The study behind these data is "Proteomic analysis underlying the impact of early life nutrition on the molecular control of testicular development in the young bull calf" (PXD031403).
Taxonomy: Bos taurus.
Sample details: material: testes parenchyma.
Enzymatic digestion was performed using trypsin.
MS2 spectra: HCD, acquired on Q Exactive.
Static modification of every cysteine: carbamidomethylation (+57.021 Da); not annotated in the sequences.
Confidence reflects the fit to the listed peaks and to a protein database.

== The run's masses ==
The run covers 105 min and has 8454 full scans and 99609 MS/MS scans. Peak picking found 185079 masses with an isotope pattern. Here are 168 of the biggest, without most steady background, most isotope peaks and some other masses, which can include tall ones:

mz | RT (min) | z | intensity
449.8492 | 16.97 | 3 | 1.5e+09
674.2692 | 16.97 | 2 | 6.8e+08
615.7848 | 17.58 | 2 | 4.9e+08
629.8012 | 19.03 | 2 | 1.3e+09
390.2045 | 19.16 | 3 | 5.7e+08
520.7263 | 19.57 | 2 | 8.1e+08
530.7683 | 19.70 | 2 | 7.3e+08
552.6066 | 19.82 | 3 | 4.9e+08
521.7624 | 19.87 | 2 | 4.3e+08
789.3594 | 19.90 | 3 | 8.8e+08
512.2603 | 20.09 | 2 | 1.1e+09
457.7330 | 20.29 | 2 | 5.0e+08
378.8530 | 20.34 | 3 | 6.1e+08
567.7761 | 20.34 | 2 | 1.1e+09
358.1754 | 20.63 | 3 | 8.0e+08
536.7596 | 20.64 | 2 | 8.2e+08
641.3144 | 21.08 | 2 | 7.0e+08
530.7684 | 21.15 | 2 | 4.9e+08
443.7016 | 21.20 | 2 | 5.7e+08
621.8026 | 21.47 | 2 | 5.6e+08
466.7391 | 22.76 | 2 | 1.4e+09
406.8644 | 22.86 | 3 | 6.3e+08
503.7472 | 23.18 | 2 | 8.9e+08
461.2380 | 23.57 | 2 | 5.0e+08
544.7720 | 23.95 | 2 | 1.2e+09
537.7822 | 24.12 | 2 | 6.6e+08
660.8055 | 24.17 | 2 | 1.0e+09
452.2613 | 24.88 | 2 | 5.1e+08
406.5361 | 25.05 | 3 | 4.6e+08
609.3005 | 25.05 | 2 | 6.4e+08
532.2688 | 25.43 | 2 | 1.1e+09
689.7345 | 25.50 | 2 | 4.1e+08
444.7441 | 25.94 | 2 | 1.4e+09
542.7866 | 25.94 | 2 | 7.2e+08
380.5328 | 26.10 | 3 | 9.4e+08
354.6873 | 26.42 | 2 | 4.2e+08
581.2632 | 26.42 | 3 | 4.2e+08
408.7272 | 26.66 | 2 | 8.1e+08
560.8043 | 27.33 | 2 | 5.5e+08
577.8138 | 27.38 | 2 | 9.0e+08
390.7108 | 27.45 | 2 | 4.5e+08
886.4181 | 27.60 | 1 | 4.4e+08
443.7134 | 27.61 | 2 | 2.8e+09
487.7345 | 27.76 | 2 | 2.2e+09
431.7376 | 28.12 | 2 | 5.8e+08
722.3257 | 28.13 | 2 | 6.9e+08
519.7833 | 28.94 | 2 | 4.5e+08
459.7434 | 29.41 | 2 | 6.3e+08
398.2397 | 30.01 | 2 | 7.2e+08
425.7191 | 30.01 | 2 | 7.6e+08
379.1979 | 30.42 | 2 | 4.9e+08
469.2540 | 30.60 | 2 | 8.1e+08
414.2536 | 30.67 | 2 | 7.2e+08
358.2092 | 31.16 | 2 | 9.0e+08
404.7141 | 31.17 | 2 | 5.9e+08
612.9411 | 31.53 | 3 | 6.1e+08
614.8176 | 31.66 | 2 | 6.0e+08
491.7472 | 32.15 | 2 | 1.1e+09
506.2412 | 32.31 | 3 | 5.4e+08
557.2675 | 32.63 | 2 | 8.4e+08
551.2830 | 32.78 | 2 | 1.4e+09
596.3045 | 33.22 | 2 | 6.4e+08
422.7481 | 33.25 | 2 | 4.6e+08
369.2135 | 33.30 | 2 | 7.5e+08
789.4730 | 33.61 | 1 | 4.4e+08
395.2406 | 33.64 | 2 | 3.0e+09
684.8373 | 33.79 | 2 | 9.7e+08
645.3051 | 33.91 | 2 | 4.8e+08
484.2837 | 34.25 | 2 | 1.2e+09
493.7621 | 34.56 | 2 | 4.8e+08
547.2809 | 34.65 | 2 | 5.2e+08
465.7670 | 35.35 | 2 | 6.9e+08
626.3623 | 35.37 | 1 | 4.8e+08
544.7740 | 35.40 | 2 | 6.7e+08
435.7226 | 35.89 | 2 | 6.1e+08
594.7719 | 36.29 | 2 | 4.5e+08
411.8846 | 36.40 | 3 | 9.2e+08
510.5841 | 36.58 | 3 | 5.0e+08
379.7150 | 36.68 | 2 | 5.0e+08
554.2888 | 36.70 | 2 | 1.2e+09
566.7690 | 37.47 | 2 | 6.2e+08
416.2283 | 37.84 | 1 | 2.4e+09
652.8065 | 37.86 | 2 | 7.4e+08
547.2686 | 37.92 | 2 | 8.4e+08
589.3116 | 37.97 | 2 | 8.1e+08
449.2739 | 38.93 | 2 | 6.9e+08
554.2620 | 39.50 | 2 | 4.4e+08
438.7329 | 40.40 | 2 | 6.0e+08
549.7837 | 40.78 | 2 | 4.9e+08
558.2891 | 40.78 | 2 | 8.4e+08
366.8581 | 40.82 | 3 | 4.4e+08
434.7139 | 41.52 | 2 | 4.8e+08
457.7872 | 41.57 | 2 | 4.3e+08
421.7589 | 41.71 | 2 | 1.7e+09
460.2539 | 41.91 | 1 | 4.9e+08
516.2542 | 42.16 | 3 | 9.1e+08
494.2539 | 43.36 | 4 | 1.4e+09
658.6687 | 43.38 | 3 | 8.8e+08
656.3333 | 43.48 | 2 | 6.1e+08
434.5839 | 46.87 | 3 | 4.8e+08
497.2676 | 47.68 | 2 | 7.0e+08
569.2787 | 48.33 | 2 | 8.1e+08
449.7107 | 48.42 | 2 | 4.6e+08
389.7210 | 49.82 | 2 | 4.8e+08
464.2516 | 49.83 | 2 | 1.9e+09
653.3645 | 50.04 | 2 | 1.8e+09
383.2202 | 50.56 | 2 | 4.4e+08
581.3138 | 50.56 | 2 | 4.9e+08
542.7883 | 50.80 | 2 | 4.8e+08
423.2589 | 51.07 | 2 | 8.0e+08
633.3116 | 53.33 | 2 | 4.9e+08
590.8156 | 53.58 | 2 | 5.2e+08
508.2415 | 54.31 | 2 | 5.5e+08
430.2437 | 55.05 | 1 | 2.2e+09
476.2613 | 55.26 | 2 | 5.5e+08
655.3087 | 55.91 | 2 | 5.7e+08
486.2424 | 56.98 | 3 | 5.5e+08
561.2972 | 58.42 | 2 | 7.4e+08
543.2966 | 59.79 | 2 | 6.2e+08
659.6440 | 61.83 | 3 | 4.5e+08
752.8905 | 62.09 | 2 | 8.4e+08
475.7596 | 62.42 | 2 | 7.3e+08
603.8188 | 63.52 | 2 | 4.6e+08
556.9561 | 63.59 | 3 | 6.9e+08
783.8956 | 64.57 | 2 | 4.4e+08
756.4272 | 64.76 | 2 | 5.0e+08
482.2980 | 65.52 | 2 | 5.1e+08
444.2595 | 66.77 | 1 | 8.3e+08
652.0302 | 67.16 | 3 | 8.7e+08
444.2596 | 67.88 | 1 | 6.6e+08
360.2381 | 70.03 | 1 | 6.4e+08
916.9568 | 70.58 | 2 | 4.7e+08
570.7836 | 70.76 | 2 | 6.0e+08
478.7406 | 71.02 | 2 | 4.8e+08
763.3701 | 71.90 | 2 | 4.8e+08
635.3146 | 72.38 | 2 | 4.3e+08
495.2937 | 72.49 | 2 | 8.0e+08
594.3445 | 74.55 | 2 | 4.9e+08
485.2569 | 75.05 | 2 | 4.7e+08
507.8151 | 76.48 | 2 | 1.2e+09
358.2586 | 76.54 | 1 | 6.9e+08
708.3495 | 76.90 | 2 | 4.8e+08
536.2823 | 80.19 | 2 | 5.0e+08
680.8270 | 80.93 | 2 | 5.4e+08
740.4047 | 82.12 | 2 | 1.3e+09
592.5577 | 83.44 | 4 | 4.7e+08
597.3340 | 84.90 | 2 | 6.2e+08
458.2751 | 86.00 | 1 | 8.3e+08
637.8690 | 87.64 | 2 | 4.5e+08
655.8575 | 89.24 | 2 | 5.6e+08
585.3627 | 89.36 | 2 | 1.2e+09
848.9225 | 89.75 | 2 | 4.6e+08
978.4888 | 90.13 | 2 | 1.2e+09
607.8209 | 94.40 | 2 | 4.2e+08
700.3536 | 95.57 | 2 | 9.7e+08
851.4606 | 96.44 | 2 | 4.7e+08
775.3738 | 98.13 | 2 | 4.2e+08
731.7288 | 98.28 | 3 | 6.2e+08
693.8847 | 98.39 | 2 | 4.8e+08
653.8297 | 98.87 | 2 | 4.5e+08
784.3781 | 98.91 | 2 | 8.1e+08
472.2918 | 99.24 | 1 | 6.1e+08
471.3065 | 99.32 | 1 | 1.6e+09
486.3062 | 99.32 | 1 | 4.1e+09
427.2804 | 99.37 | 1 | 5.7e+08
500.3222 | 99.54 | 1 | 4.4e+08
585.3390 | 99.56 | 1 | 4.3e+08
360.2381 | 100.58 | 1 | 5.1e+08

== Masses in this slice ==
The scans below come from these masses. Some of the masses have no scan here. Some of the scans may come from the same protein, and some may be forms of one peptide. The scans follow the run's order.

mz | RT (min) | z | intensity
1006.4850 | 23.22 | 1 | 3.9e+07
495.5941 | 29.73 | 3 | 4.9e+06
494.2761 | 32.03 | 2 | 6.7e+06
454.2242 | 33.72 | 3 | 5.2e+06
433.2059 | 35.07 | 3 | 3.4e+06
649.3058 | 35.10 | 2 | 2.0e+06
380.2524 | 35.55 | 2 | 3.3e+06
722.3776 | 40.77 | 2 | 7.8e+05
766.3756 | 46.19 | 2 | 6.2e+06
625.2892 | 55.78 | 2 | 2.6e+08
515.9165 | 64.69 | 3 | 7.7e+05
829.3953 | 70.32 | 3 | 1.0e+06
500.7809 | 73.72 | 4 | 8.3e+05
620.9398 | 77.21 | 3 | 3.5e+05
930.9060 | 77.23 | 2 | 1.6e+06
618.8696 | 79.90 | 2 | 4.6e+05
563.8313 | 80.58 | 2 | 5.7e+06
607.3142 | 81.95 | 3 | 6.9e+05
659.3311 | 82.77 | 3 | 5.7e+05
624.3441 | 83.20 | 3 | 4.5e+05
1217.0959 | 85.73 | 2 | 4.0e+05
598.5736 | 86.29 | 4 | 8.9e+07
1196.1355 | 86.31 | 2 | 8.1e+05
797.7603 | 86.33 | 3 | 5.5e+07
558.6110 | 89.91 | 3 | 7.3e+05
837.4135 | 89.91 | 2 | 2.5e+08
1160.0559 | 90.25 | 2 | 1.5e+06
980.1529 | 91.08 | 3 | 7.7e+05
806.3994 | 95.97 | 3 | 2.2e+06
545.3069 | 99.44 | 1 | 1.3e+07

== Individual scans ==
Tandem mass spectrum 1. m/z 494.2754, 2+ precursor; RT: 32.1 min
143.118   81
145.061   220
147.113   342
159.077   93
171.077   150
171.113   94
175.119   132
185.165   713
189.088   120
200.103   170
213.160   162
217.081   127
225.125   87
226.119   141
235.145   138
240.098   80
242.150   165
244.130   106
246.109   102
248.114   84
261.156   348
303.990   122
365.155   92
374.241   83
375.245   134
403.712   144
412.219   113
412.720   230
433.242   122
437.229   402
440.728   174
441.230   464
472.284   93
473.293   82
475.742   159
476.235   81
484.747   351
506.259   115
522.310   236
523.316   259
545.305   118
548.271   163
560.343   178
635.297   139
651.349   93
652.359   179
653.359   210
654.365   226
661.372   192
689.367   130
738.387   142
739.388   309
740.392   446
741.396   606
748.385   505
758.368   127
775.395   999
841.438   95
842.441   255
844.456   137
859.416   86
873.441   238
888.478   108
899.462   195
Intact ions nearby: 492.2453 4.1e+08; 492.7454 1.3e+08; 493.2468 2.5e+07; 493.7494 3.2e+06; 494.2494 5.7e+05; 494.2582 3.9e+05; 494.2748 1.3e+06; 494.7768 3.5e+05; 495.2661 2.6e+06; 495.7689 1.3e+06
Proposed peptides:
  VINLDQGTK (confidence 99%)
Marked peaks: 147.113: y1+ | 185.165: a2+ | 213.160: b2+ | 433.242: y4+ | 548.271: y5+ | 740.392: b7+ | 758.368: y7-NH3+ | 775.395: y7+ | 841.438: b8+ | 888.478: y8+

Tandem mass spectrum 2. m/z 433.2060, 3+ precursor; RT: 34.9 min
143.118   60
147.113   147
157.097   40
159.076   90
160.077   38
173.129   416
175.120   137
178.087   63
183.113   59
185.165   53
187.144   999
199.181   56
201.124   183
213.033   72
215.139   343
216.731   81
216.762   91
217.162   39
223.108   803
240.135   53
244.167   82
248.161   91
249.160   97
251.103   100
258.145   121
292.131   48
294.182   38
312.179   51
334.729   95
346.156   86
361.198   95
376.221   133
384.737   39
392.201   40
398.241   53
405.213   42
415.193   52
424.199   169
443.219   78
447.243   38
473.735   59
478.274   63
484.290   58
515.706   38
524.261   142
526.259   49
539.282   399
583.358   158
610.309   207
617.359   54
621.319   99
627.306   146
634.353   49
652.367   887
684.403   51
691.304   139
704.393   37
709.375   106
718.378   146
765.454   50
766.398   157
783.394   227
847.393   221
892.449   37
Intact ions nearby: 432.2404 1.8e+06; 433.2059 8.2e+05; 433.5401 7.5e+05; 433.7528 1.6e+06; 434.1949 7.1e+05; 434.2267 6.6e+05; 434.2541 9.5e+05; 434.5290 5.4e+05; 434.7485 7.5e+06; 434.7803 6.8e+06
Proposed peptides:
  SYTVGVTM[+15.9949]MHR (confidence 95%)
Marked peaks: 175.120: y1+ | 223.108: a2+ | 240.135: int TVG-H2O | 251.103: b2+ | 258.145: int TVG | 312.179: y2+ | 346.156: y5++ | 392.201: y7-CH4SO++ | 415.193: y7-H2O++ | 424.199: y7++ | 443.219: y3+ | 473.735: y8++ | 524.261: y9++ | 526.259: y4-CH4SO+ | 627.306: y5-CH4SO+ | 691.304: y5+ | 783.394: y7-CH4SO+ | 847.393: y7+

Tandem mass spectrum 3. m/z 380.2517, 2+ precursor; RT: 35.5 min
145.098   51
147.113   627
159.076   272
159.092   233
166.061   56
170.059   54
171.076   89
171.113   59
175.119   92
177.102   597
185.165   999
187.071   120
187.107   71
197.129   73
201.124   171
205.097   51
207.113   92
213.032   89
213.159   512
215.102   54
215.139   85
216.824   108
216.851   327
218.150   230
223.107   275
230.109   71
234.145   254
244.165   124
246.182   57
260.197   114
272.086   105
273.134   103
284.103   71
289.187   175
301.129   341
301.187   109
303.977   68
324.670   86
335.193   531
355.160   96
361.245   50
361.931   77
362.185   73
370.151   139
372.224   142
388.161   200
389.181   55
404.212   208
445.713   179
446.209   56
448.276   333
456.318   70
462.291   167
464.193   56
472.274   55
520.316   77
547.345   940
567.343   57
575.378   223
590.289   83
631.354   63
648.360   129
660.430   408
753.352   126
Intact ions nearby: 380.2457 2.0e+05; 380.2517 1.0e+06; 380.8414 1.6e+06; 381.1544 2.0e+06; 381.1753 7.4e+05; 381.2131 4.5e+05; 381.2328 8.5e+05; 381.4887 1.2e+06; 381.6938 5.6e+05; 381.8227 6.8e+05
Proposed peptides:
  VLVITSK (confidence 98%)
Marked peaks: 147.113: y1+ | 185.165: a2+ | 213.159: b2+ | 234.145: y2+ | 335.193: y3+ | 448.276: y4+ | 547.345: y5+ | 660.430: y6+
Probable second peptide in the scan: SYHYWDAAK (3+, m/z 380.84): 218.150: y2+ | 289.187: y3+ | 388.161: b3+ | 404.212: y4+ | 590.289: y5+ | 753.352: y6+

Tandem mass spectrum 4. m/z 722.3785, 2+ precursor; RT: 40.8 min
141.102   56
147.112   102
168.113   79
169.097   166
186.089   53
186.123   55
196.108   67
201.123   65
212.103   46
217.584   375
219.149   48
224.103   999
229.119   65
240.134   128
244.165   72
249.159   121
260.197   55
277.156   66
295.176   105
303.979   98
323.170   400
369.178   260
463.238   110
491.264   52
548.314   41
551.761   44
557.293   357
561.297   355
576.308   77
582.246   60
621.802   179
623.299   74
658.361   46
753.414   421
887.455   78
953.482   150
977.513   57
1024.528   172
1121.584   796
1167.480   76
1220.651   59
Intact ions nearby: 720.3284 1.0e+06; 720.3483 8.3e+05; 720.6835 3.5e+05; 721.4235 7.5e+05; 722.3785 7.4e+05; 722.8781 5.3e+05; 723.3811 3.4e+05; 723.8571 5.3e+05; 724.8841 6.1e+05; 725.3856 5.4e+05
Proposed peptides:
  PAPGPAPTPPESTPK (confidence 99%)
Marked peaks: 141.102: a2+ | 147.112: y1+ | 169.097: b2+ | 244.165: y2+ | 295.176: a4+ | 323.170: b4+ | 491.264: b6+ | 561.297: y5+ | 953.482: y9+ | 1024.528: y10+ | 1121.584: y11+

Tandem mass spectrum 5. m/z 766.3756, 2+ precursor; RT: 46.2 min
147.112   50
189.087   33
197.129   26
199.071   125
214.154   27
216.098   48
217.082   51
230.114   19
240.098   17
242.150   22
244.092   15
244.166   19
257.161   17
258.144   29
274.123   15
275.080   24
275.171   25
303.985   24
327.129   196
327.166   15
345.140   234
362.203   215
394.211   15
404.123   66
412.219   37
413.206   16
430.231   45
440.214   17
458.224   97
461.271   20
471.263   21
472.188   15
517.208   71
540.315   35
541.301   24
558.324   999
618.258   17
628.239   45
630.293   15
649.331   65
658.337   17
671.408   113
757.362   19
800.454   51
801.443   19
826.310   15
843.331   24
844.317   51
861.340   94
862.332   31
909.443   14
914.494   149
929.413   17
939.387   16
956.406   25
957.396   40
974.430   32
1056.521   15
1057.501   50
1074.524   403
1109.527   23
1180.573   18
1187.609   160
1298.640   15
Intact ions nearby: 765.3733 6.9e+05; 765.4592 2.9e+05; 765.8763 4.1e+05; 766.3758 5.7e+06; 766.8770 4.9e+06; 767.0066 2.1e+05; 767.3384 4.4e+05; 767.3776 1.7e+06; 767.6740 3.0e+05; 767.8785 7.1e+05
Proposed peptides:
  DTQICNEIPVSQK (confidence 99%)
Marked peaks: 147.112: y1+ | 189.087: a2+ | 197.129: int PV | 199.071: b2-H2O+ | 214.154: int QI-CO | 216.098: int SQ | 217.082: b2+ | 230.114: int TQ | 242.150: int QI | 244.092: int NE | 257.161: y2-H2O+ | 258.144: y2-NH3+ | 274.123: int IC | 275.080: int CN | 275.171: y2+ | 327.129: b3-H2O+ | 345.140: b3+ | 362.203: y3+ | 404.123: int CNE | 412.219: int PVSQ | 430.231: a4+ | 440.214: b4-H2O+ | 458.224: b4+ | 461.271: y4+ | 517.208: int ICNE | 540.315: y5-H2O+ | 541.301: y5-NH3+ | 558.324: y5+ | 618.258: b5+ | 649.331: y11-H2O++ | 658.337: y11++ | 671.408: y6+ | 757.362: prec-H2O++ | 800.454: y7+ | 843.331: b7-H2O+ | 844.317: b7-NH3+ | 861.340: b7+ | 914.494: y8+ | 956.406: b8-H2O+ | 957.396: b8-NH3+ | 974.430: b8+ | 1056.521: y9-H2O+ | 1057.501: y9-NH3+ | 1074.524: y9+ | 1187.609: y10+ | 1298.640: y11-NH3+

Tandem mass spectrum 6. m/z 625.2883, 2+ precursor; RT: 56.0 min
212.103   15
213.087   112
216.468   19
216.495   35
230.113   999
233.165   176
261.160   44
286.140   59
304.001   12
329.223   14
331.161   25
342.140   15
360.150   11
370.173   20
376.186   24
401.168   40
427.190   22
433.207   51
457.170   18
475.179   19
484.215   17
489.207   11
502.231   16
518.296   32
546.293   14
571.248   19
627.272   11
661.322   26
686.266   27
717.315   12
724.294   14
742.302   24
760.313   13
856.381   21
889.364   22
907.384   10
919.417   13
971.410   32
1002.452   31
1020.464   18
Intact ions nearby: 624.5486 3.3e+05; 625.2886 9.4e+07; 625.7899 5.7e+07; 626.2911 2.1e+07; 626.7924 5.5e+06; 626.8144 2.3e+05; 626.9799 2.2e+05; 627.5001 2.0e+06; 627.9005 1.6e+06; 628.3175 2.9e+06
Proposed peptides:
  DGISKDGSGDGNK (confidence 25%)
Marked peaks: 261.160: y2+ | 286.140: b3+ | 433.207: y4+ | 971.410: b11-H2O+

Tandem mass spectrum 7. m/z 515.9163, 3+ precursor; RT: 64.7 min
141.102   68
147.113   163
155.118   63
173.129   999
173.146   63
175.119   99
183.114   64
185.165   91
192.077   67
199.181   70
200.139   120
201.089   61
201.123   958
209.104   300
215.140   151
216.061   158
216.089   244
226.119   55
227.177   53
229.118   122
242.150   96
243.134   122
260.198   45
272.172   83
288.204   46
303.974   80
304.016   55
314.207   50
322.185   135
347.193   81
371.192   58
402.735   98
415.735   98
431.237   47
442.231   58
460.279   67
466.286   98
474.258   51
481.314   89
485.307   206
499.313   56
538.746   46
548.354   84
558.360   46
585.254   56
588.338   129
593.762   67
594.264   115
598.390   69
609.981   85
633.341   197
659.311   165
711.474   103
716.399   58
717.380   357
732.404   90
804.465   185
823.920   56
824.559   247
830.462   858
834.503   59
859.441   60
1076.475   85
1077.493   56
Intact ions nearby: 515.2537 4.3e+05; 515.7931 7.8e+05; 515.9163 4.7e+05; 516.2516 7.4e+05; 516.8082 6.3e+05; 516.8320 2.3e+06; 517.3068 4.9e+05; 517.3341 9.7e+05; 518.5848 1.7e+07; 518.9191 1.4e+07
Proposed peptides:
  DILQDYTHEFHK (confidence 90%)
Marked peaks: 147.113: y1+ | 201.123: a2+ | 229.118: b2+ | 314.207: a3+ | 431.237: y3+ | 538.746: y8++ | 593.762: y9-H2O++ | 594.264: y9-NH3++ | 659.311: y10++ | 1076.475: y8+
Probable second peptide in the scan: AHLLLPQLK (2+, m/z 516.83): 209.104: b2+ | 260.198: y2+ | 322.185: b3+ | 485.307: y4+ | 548.354: b5+ | 598.390: y5+ | 711.474: y6+ | 824.559: y7+

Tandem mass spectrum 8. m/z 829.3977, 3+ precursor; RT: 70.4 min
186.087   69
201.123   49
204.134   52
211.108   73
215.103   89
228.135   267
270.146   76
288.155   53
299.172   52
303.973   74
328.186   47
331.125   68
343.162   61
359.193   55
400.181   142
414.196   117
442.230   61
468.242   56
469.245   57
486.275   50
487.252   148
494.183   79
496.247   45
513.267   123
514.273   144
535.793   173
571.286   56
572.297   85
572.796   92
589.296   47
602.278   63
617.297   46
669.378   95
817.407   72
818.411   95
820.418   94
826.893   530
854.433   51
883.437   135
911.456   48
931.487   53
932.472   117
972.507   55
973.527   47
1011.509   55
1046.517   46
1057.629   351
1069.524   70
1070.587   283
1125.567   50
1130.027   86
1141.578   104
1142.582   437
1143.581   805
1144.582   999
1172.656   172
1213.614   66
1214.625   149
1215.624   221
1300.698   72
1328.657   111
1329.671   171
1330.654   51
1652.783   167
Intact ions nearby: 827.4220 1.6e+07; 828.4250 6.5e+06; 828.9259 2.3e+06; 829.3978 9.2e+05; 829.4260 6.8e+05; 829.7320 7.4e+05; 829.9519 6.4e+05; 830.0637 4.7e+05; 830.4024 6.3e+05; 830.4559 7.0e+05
Proposed peptides:
  VQSDQYIPEEDIHGEIDTIER (confidence 90%)
Marked peaks: 211.108: b2-NH3+ | 228.135: b2+ | 826.893: y14++ | 883.437: y15++ | 932.472: y8+ | 1069.524: y9+ | 1130.027: y19++ | 1652.783: y14+
Probable second peptide in the scan: SSLAQDPGSTAALTVLK (2+, m/z 829.95): 288.155: b3+ | 359.193: b4+ | 487.252: b5+ | 602.278: b6+ | 1057.629: y11+ | 1172.656: y12+

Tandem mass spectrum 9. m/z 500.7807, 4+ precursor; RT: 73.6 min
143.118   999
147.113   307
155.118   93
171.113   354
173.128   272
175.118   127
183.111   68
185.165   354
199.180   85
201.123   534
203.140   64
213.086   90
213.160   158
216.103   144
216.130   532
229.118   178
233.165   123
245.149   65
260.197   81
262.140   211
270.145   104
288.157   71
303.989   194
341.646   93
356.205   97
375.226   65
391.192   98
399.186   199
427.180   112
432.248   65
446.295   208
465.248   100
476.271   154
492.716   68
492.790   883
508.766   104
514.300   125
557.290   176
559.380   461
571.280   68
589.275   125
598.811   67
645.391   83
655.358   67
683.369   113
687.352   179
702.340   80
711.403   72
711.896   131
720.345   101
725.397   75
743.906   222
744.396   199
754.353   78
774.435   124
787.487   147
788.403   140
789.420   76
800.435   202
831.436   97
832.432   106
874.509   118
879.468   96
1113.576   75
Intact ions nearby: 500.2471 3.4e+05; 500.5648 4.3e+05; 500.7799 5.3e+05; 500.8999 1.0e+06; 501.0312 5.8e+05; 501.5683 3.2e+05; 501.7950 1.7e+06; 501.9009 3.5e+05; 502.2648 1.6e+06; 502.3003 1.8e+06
Proposed peptides:
  LSSLIIIM[+15.9949]PHHVEPLER (confidence 99%)
Marked peaks: 173.128: a2+ | 175.118: y1+ | 183.111: b2-H2O+ | 201.123: b2+ | 270.145: b3-H2O+ | 288.157: b3+ | 508.766: y8++ | 514.300: y4+ | 557.290: y9++ | 687.352: y11++ | 743.906: b13++ | 800.435: y13++ | 879.468: y7+ | 1113.576: y9+

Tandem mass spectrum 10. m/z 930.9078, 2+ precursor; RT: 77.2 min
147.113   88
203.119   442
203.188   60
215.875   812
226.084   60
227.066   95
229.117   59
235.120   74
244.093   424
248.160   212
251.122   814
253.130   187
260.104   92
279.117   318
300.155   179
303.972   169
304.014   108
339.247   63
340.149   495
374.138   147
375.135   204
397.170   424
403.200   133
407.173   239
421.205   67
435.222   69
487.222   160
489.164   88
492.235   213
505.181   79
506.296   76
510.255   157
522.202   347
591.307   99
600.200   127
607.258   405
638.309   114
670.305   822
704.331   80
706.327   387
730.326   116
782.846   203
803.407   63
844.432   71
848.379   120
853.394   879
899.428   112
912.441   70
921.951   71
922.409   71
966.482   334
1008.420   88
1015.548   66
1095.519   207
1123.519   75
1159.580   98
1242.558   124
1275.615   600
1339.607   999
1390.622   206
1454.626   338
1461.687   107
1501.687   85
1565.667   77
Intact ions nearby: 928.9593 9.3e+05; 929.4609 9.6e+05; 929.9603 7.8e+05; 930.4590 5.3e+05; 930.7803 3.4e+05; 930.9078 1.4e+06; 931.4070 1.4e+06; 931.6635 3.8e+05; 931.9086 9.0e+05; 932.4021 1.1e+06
Proposed peptides:
  FMQDPM[+15.9949]EIFVDDETK (confidence 99%)
Marked peaks: 147.113: y1+ | 244.093: int QD | 248.160: y2+ | 251.122: a2+ | 260.104: int MQ | 279.117: b2+ | 374.138: int PM[+15.9949]E | 375.135: int MQD | 407.173: b3+ | 487.222: int PM[+15.9949]EI | 489.164: int DPM[+15.9949]E | 492.235: y4+ | 505.181: b4-NH3+ | 522.202: b4+ | 607.258: y5+ | 638.309: y11-CH4SO++ | 670.305: y11++ | 706.327: y6+ | 782.846: y13-H2O++ | 848.379: y14-H2O++ | 853.394: y7+ | 966.482: y8+ | 1008.420: b8+ | 1095.519: y9+ | 1242.558: y10+ | 1275.615: y11-CH4SO+ | 1339.607: y11+ | 1454.626: y12+ | 1565.667: y13-NH3+

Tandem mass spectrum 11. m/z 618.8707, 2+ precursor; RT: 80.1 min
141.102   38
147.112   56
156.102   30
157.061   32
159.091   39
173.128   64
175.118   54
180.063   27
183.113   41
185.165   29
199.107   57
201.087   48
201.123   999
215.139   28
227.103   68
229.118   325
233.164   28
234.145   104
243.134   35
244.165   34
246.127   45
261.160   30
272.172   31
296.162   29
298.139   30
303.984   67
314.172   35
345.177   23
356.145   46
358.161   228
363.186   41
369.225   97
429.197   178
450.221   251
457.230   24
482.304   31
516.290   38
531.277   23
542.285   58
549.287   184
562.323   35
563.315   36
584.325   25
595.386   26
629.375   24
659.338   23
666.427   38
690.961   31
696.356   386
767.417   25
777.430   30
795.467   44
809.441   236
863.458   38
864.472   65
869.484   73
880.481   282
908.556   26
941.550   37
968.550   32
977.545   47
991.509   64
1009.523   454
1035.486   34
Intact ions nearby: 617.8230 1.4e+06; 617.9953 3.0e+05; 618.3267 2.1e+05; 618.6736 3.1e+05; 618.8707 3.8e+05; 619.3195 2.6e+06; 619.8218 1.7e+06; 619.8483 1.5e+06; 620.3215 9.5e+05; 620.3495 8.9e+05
Proposed peptides:
  LSQLEALLPPR (confidence 99%)
Marked peaks: 173.128: a2+ | 175.118: y1+ | 183.113: b2-H2O+ | 201.123: b2+ | 272.172: y2+ | 296.162: int LEA-H2O | 314.172: int LEA | 369.225: y3+ | 482.304: y4+ | 562.323: y10++ | 595.386: y5+ | 666.427: y6+ | 795.467: y7+ | 908.556: y8+

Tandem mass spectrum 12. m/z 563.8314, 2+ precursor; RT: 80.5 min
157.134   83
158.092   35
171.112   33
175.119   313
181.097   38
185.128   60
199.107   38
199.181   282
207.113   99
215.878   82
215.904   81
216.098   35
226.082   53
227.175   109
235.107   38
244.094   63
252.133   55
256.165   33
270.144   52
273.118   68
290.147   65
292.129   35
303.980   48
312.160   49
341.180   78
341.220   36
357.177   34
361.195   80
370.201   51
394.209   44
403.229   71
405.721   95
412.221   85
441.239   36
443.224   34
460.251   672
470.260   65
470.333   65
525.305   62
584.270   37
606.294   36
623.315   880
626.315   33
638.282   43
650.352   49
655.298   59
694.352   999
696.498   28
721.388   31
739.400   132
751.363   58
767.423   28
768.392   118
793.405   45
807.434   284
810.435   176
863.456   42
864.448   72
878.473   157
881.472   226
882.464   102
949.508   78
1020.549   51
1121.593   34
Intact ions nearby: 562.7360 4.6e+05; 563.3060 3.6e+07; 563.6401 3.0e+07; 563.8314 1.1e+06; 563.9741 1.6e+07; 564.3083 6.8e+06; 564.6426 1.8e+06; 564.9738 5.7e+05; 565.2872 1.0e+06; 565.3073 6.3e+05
Proposed peptides:
  TAPAALQVTVR (confidence 45%)
Marked peaks: 158.092: y1-NH3+ | 175.119: y1+ | 252.133: b3-H2O+ | 270.144: b3+ | 341.180: b4+ | 394.209: b5-H2O+ | 412.221: b5+ | 525.305: b6+

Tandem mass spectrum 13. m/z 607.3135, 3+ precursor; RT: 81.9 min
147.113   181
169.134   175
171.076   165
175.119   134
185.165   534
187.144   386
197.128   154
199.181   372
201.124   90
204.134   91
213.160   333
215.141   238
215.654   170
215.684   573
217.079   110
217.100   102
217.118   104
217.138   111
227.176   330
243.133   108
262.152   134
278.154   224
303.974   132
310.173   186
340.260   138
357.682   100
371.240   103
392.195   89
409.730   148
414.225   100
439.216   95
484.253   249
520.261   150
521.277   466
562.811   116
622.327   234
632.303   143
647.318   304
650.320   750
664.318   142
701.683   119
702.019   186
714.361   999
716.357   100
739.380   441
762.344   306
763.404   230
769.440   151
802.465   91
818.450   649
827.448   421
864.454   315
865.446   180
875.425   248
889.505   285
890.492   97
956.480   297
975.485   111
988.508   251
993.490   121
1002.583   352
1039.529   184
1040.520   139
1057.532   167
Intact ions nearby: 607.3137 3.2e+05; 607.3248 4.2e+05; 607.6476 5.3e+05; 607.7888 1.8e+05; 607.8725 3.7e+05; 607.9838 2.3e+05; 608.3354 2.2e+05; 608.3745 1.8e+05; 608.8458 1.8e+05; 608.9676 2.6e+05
Proposed peptides:
  TIRPMDIETIEGSVMK (confidence 99%)
Marked peaks: 147.113: y1+ | 187.144: a2+ | 197.128: b2-H2O+ | 215.141: b2+ | 243.133: int IE | 278.154: y2+ | 357.682: b6++ | 371.240: b3+ | 414.225: b7++ | 520.261: b9-H2O++ | 521.277: y5+ | 632.303: y6-H2O+ | 650.320: y6+ | 714.361: b6+ | 716.357: y13-H2O++ | 763.404: y7+ | 827.448: b7+ | 864.454: y8+ | 956.480: b8+ | 975.485: y9-H2O+ | 993.490: y9+ | 1039.529: b9-H2O+ | 1040.520: b9-NH3+ | 1057.532: b9+

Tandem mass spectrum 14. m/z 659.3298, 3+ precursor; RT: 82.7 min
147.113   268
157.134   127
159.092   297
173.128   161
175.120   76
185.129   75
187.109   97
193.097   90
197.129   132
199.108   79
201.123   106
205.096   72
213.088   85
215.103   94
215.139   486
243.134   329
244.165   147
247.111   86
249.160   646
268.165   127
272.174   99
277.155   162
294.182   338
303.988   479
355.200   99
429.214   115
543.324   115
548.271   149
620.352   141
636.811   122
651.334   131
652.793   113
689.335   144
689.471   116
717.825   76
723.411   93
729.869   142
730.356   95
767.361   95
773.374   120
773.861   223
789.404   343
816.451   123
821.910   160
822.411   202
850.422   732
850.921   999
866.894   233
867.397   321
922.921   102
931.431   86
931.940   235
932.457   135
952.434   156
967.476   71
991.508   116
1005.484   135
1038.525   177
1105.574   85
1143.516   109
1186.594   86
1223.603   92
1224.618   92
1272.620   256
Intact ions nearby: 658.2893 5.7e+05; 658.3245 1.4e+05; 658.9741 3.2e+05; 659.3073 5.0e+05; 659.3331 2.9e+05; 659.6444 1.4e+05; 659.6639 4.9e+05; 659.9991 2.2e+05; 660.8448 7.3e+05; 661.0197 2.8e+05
Proposed peptides:
  LYGPSSVSFAEDFVRSSK (confidence 99%)
Marked peaks: 147.113: y1+ | 249.160: a2+ | 277.155: b2+ | 548.271: y15+++ | 636.811: y11++ | 723.411: y6+ | 729.869: y13++ | 773.374: y14++ | 821.910: y15++ | 822.411: y15++ M+1 | 850.422: y16++ | 850.921: y16++ M+1 | 931.940: y17++ | 967.476: y8+ | 991.508: b10-H2O+ | 1038.525: y9+ | 1272.620: y11+

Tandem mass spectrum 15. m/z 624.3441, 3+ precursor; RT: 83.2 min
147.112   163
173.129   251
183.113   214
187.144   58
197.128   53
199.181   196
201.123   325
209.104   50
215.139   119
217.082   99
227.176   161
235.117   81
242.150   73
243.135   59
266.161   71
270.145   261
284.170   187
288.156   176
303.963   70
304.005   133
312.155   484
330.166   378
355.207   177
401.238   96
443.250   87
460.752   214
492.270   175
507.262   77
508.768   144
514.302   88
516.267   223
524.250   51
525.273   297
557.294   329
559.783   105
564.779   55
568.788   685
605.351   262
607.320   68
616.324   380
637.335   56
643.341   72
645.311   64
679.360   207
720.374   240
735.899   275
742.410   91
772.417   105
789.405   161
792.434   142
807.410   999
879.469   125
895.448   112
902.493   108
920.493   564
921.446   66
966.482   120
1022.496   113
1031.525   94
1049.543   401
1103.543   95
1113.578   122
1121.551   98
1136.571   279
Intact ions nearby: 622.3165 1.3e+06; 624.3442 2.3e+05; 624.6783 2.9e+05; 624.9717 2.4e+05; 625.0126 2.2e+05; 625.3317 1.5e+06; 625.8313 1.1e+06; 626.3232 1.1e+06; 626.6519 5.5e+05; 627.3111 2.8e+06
Relative to scan 9, this peptide measures about 129.08 Da lighter. The peaks in common include that scan's y4+, y7+, y8++, y9+ and y9++. Shifted by that mass, divided by the ion's charge: scan 9's y13++ to 735.899 (y12++ here).
Proposed peptides:
  SSLIIIMPHHVEPLER (confidence 99%)
Marked peaks: 270.145: b3-H2O+ | 288.156: b3+ | 401.238: b4+ | 508.768: y8++ | 514.302: y4+ | 557.294: y9++ | 643.341: y5+ | 735.899: y12++ | 742.410: y6+ | 792.434: y13++ | 879.469: y7+ | 1113.578: y9+

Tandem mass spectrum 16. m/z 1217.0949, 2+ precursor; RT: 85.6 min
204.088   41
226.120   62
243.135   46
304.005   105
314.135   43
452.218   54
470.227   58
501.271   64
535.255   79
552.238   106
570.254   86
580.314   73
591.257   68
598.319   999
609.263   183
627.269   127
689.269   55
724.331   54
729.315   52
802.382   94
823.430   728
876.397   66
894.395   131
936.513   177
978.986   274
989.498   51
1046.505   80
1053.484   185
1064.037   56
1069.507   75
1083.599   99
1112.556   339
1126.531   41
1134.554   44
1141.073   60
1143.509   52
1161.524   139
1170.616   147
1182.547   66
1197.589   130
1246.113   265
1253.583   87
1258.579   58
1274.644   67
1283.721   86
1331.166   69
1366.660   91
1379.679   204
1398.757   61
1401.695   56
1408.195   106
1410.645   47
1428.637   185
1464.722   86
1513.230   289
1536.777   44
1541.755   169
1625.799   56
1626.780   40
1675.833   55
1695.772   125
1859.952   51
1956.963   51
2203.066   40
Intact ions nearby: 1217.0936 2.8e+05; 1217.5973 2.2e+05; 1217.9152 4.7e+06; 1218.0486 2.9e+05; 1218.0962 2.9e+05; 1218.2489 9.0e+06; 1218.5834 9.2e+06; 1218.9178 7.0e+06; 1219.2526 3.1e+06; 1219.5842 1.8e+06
Proposed peptides:
  LEVPTDGNAGLLAEPQVAM[+15.9949]FCGK (confidence 90%)
Marked peaks: 243.135: b2+ | 729.315: y6+ | 989.498: y9-CH4SO+ | 1046.505: y20++ | 1053.484: y9+ | 1182.547: y10+ | 1253.583: y11+ | 1366.660: y12+ | 1536.777: y14+

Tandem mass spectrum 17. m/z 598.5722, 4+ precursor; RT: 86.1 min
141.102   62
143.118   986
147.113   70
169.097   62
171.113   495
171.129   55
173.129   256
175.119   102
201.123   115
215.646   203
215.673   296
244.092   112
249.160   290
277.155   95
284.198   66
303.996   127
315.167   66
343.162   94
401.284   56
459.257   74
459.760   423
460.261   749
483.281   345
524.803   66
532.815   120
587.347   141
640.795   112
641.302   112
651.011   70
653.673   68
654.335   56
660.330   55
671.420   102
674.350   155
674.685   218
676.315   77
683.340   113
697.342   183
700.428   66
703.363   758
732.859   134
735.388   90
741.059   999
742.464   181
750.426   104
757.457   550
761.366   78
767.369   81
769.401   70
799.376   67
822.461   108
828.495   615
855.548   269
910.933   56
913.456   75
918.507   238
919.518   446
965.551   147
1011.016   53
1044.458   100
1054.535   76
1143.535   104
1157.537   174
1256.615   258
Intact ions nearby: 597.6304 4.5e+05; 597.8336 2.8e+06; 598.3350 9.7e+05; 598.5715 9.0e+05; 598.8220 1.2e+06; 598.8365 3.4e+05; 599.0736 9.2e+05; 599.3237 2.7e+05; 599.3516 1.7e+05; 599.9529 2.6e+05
Proposed peptides:
  AVLSAEQLRDDEVHAGLGELLR (confidence 99%)
Marked peaks: 143.118: a2+ | 171.113: b2+ | 173.129: int LS-CO | 175.119: y1+ | 201.123: int LS | 284.198: b3+ | 401.284: y3+ | 483.281: y9++ | 532.815: y10++ | 587.347: y5+ | 674.350: y18+++ | 674.685: y18+++ M+1 | 700.428: y6+ | 703.363: y19+++ | 741.059: y20+++ | 757.457: y7+ | 828.495: y8+ | 965.551: y9+ | 1011.016: y18++ | 1054.535: y19++

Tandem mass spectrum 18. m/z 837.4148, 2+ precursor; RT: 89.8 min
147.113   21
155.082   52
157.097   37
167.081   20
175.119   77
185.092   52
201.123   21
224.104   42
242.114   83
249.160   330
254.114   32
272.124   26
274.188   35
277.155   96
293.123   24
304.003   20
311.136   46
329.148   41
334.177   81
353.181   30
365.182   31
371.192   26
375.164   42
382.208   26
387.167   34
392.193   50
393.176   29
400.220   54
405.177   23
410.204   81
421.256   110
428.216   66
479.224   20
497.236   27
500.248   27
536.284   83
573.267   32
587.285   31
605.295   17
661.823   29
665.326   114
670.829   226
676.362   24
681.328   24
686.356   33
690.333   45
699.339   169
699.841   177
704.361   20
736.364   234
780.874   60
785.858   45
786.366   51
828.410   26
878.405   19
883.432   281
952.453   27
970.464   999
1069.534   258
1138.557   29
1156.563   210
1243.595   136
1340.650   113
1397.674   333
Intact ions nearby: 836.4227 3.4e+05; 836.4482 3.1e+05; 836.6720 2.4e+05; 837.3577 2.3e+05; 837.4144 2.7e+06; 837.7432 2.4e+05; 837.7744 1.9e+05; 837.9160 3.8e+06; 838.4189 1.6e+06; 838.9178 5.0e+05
Relative to scan 14, the neutral mass is about 302.15 Da lighter. Recurring here: that scan's b2+. Moved by the same mass, divided by the ion's charge: scan 14's y6+ to 421.256 (y3+ here), y8+ to 665.326 (y5+ here), y9+ to 736.364 (y6+ here), y11+ to 970.464 (y8+ here), y15++ to 670.829 (y12++ here).
Proposed peptides:
  LYGPSSVSFAEDFVR (confidence 99%)
Marked peaks: 155.082: int GP | 157.097: int PS-CO | 167.081: int PS-H2O | 175.119: y1+ | 185.092: int PS | 224.104: int GPS-H2O | 242.114: int GPS | 249.160: a2+ | 254.114: int PSS-H2O | 272.124: int PSS | 274.188: y2+ | 277.155: b2+ | 329.148: int GPSS | 334.177: b3+ | 371.192: int PSSV | 405.177: int YGPS | 421.256: y3+ | 500.248: b5-H2O+ | 536.284: y4+ | 587.285: b6-H2O+ | 605.295: b6+ | 661.823: y12-H2O++ | 665.326: y5+ | 670.829: y12++ | 686.356: b7-H2O+ | 690.333: y13-H2O++ | 699.339: y13++ | 699.841: y13++ M+1 | 704.361: b7+ | 736.364: y6+ | 780.874: y14++ | 828.410: prec-H2O++ | 883.432: y7+ | 952.453: y8-H2O+ | 970.464: y8+ | 1069.534: y9+ | 1156.563: y10+ | 1243.595: y11+ | 1340.650: y12+ | 1397.674: y13+

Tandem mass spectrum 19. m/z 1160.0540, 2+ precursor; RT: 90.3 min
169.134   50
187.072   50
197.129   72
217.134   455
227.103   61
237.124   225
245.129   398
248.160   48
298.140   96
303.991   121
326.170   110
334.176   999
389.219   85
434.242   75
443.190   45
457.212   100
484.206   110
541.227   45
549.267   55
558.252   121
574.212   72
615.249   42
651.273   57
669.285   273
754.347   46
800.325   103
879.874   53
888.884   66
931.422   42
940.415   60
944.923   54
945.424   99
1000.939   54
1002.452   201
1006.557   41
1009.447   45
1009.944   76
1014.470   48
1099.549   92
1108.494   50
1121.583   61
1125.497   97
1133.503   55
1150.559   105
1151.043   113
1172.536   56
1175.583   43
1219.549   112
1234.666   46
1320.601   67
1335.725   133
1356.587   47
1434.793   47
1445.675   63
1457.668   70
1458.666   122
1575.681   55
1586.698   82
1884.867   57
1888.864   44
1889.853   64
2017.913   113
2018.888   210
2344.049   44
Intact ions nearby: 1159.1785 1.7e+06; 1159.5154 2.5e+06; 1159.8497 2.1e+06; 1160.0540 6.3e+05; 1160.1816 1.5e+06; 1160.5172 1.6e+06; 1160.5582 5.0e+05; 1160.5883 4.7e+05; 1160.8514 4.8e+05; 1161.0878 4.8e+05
Proposed peptides: no peptide assigned

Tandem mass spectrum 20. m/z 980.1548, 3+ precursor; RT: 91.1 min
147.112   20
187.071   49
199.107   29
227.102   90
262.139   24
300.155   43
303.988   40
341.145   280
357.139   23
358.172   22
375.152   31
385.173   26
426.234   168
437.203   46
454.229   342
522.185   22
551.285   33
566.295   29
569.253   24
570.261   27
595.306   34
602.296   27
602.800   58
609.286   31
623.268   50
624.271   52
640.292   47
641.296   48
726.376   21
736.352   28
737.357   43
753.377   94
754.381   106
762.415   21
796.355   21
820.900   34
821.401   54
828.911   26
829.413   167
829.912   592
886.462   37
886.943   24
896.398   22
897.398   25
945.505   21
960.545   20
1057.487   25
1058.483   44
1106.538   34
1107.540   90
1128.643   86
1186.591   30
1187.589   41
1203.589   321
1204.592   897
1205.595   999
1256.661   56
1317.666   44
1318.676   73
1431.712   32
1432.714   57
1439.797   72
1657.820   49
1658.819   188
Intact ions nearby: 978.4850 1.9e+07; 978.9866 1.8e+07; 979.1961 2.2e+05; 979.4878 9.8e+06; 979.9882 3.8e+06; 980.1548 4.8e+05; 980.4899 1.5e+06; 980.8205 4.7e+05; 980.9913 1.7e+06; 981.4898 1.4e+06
Proposed peptides:
  VSEHIPVYQQEENQPDVWTLLNGNK isolated at M+1 (confidence 30%)
Marked peaks: 147.112: y1+ | 454.229: b8-H2O++ | 566.295: b5+ | 762.415: b7+ | 945.505: y8+ | 1186.591: y20++ | 1256.661: y11+

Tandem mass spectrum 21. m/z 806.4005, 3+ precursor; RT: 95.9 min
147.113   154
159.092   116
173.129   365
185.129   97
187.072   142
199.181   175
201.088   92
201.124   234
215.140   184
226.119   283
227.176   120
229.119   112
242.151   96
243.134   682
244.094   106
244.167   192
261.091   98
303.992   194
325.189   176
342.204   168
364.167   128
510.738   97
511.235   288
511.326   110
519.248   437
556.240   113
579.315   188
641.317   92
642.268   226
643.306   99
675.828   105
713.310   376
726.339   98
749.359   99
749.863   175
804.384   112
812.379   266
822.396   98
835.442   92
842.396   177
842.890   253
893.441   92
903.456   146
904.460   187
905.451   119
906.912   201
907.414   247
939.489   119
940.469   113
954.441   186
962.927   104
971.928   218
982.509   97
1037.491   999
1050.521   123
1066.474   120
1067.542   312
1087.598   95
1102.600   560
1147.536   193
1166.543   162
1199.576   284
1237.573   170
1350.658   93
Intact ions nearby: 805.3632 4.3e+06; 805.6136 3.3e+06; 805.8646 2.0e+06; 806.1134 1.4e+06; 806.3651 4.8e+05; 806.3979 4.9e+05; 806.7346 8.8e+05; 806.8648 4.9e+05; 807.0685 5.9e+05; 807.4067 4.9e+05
Relative to scan 16, this peptide measures about 16.00 Da lighter. The peaks in common include scan 16's b2+. Shifted by that mass: scan 16's y6+ to 713.310, y9+ to 1037.491, y10+ to 1166.543, y11+ to 1237.573, y12+ to 1350.658.
Proposed peptides:
  LEVPTDGNAGLLAEPQVAMFCGK (confidence 99%)
Marked peaks: 147.113: y1+ | 185.129: int LA | 199.181: int LL-CO | 201.088: int AE | 201.124: int EV-CO | 215.140: a2+ | 226.119: int PQ | 227.176: int LL | 229.119: int EV | 242.151: int AGL | 243.134: b2+ | 325.189: int PQV | 342.204: b3+ | 364.167: y3+ | 510.738: y9-NH3++ | 511.235: y4+ | 519.248: y9++ | 556.240: int PTDGNA | 642.268: y5+ | 675.828: y12++ | 713.310: y6+ | 812.379: y7+ | 954.441: b10+ | 1037.491: y9+ | 1050.521: b11-NH3+ | 1067.542: b11+ | 1166.543: y10+ | 1237.573: y11+ | 1350.658: y12+

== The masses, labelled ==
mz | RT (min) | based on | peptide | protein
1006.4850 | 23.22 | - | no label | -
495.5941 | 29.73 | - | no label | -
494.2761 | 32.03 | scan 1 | VINLDQGTK | Ig-like domain-containing protein (A0AAF6DM70)
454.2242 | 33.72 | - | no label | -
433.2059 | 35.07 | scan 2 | SYTVGVTM[+15.9949]MHR | SERPINH1
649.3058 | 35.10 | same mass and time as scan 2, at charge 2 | SYTVGVTM[+15.9949]MHR | SERPINH1
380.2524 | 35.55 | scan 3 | VLVITSK | DNAJA4
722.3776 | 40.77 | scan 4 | PAPGPAPTPPESTPK | MICALL1
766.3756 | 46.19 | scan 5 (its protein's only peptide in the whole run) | DTQICNEIPVSQK | ARHGAP36 (rests on one peptide)
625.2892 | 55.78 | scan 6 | DGISKDGSGDGNK (only a guess) | CLPX, if the peptide is right
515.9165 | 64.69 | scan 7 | DILQDYTHEFHK | GOSR1
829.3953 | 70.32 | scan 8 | VQSDQYIPEEDIHGEIDTIER | MICALL1
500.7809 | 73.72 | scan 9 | LSSLIIIM[+15.9949]PHHVEPLER | SERPINH1
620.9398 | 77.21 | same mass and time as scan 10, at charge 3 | FMQDPM[+15.9949]EIFVDDETK | DDX39B
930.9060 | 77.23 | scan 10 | FMQDPM[+15.9949]EIFVDDETK | DDX39B
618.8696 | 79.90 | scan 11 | LSQLEALLPPR | DNAJA4
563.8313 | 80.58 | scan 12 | TAPAALQVTVR (only a guess) | PDHB, if the peptide is right
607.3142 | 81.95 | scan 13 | TIRPMDIETIEGSVMK | PDHB
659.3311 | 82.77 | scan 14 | LYGPSSVSFAEDFVRSSK | SERPINH1
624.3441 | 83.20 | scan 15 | SSLIIIMPHHVEPLER | SERPINH1
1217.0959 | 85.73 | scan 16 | LEVPTDGNAGLLAEPQVAM[+15.9949]FCGK | APP
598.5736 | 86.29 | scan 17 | AVLSAEQLRDDEVHAGLGELLR | SERPINH1
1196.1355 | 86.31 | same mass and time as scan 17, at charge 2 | AVLSAEQLRDDEVHAGLGELLR | SERPINH1
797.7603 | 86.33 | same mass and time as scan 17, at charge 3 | AVLSAEQLRDDEVHAGLGELLR | SERPINH1
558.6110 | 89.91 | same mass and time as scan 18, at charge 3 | LYGPSSVSFAEDFVR | SERPINH1
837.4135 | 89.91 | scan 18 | LYGPSSVSFAEDFVR | SERPINH1
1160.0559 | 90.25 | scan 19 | no label | -
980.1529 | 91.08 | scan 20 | VSEHIPVYQQEENQPDVWTLLNGNK isolated at M+1 (only a guess) | SELENOP, if the peptide is right
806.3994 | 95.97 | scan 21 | LEVPTDGNAGLLAEPQVAMFCGK | APP
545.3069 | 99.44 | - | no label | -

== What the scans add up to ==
- Scans 2, 9, 14, 15, 17 and 18: 6 peptides of Serpin H1 (SERPINH1, Q2KJH6). These scans cover residues 95-116, 134-151, 229-239 and 264-280 of its 418 residues.
- Scans 3 and 11: 2 peptides of DnaJ heat shock protein family (Hsp40) member A4 (DNAJA4, F1N6Q0). These scans cover residues 467-473 and 522-532 of its 579 residues.
- Scans 4 and 8: 2 peptides of MICAL-like protein 1 (MICALL1, E1BBG2). These scans cover residues 434-448 and 663-683 of its 853 residues.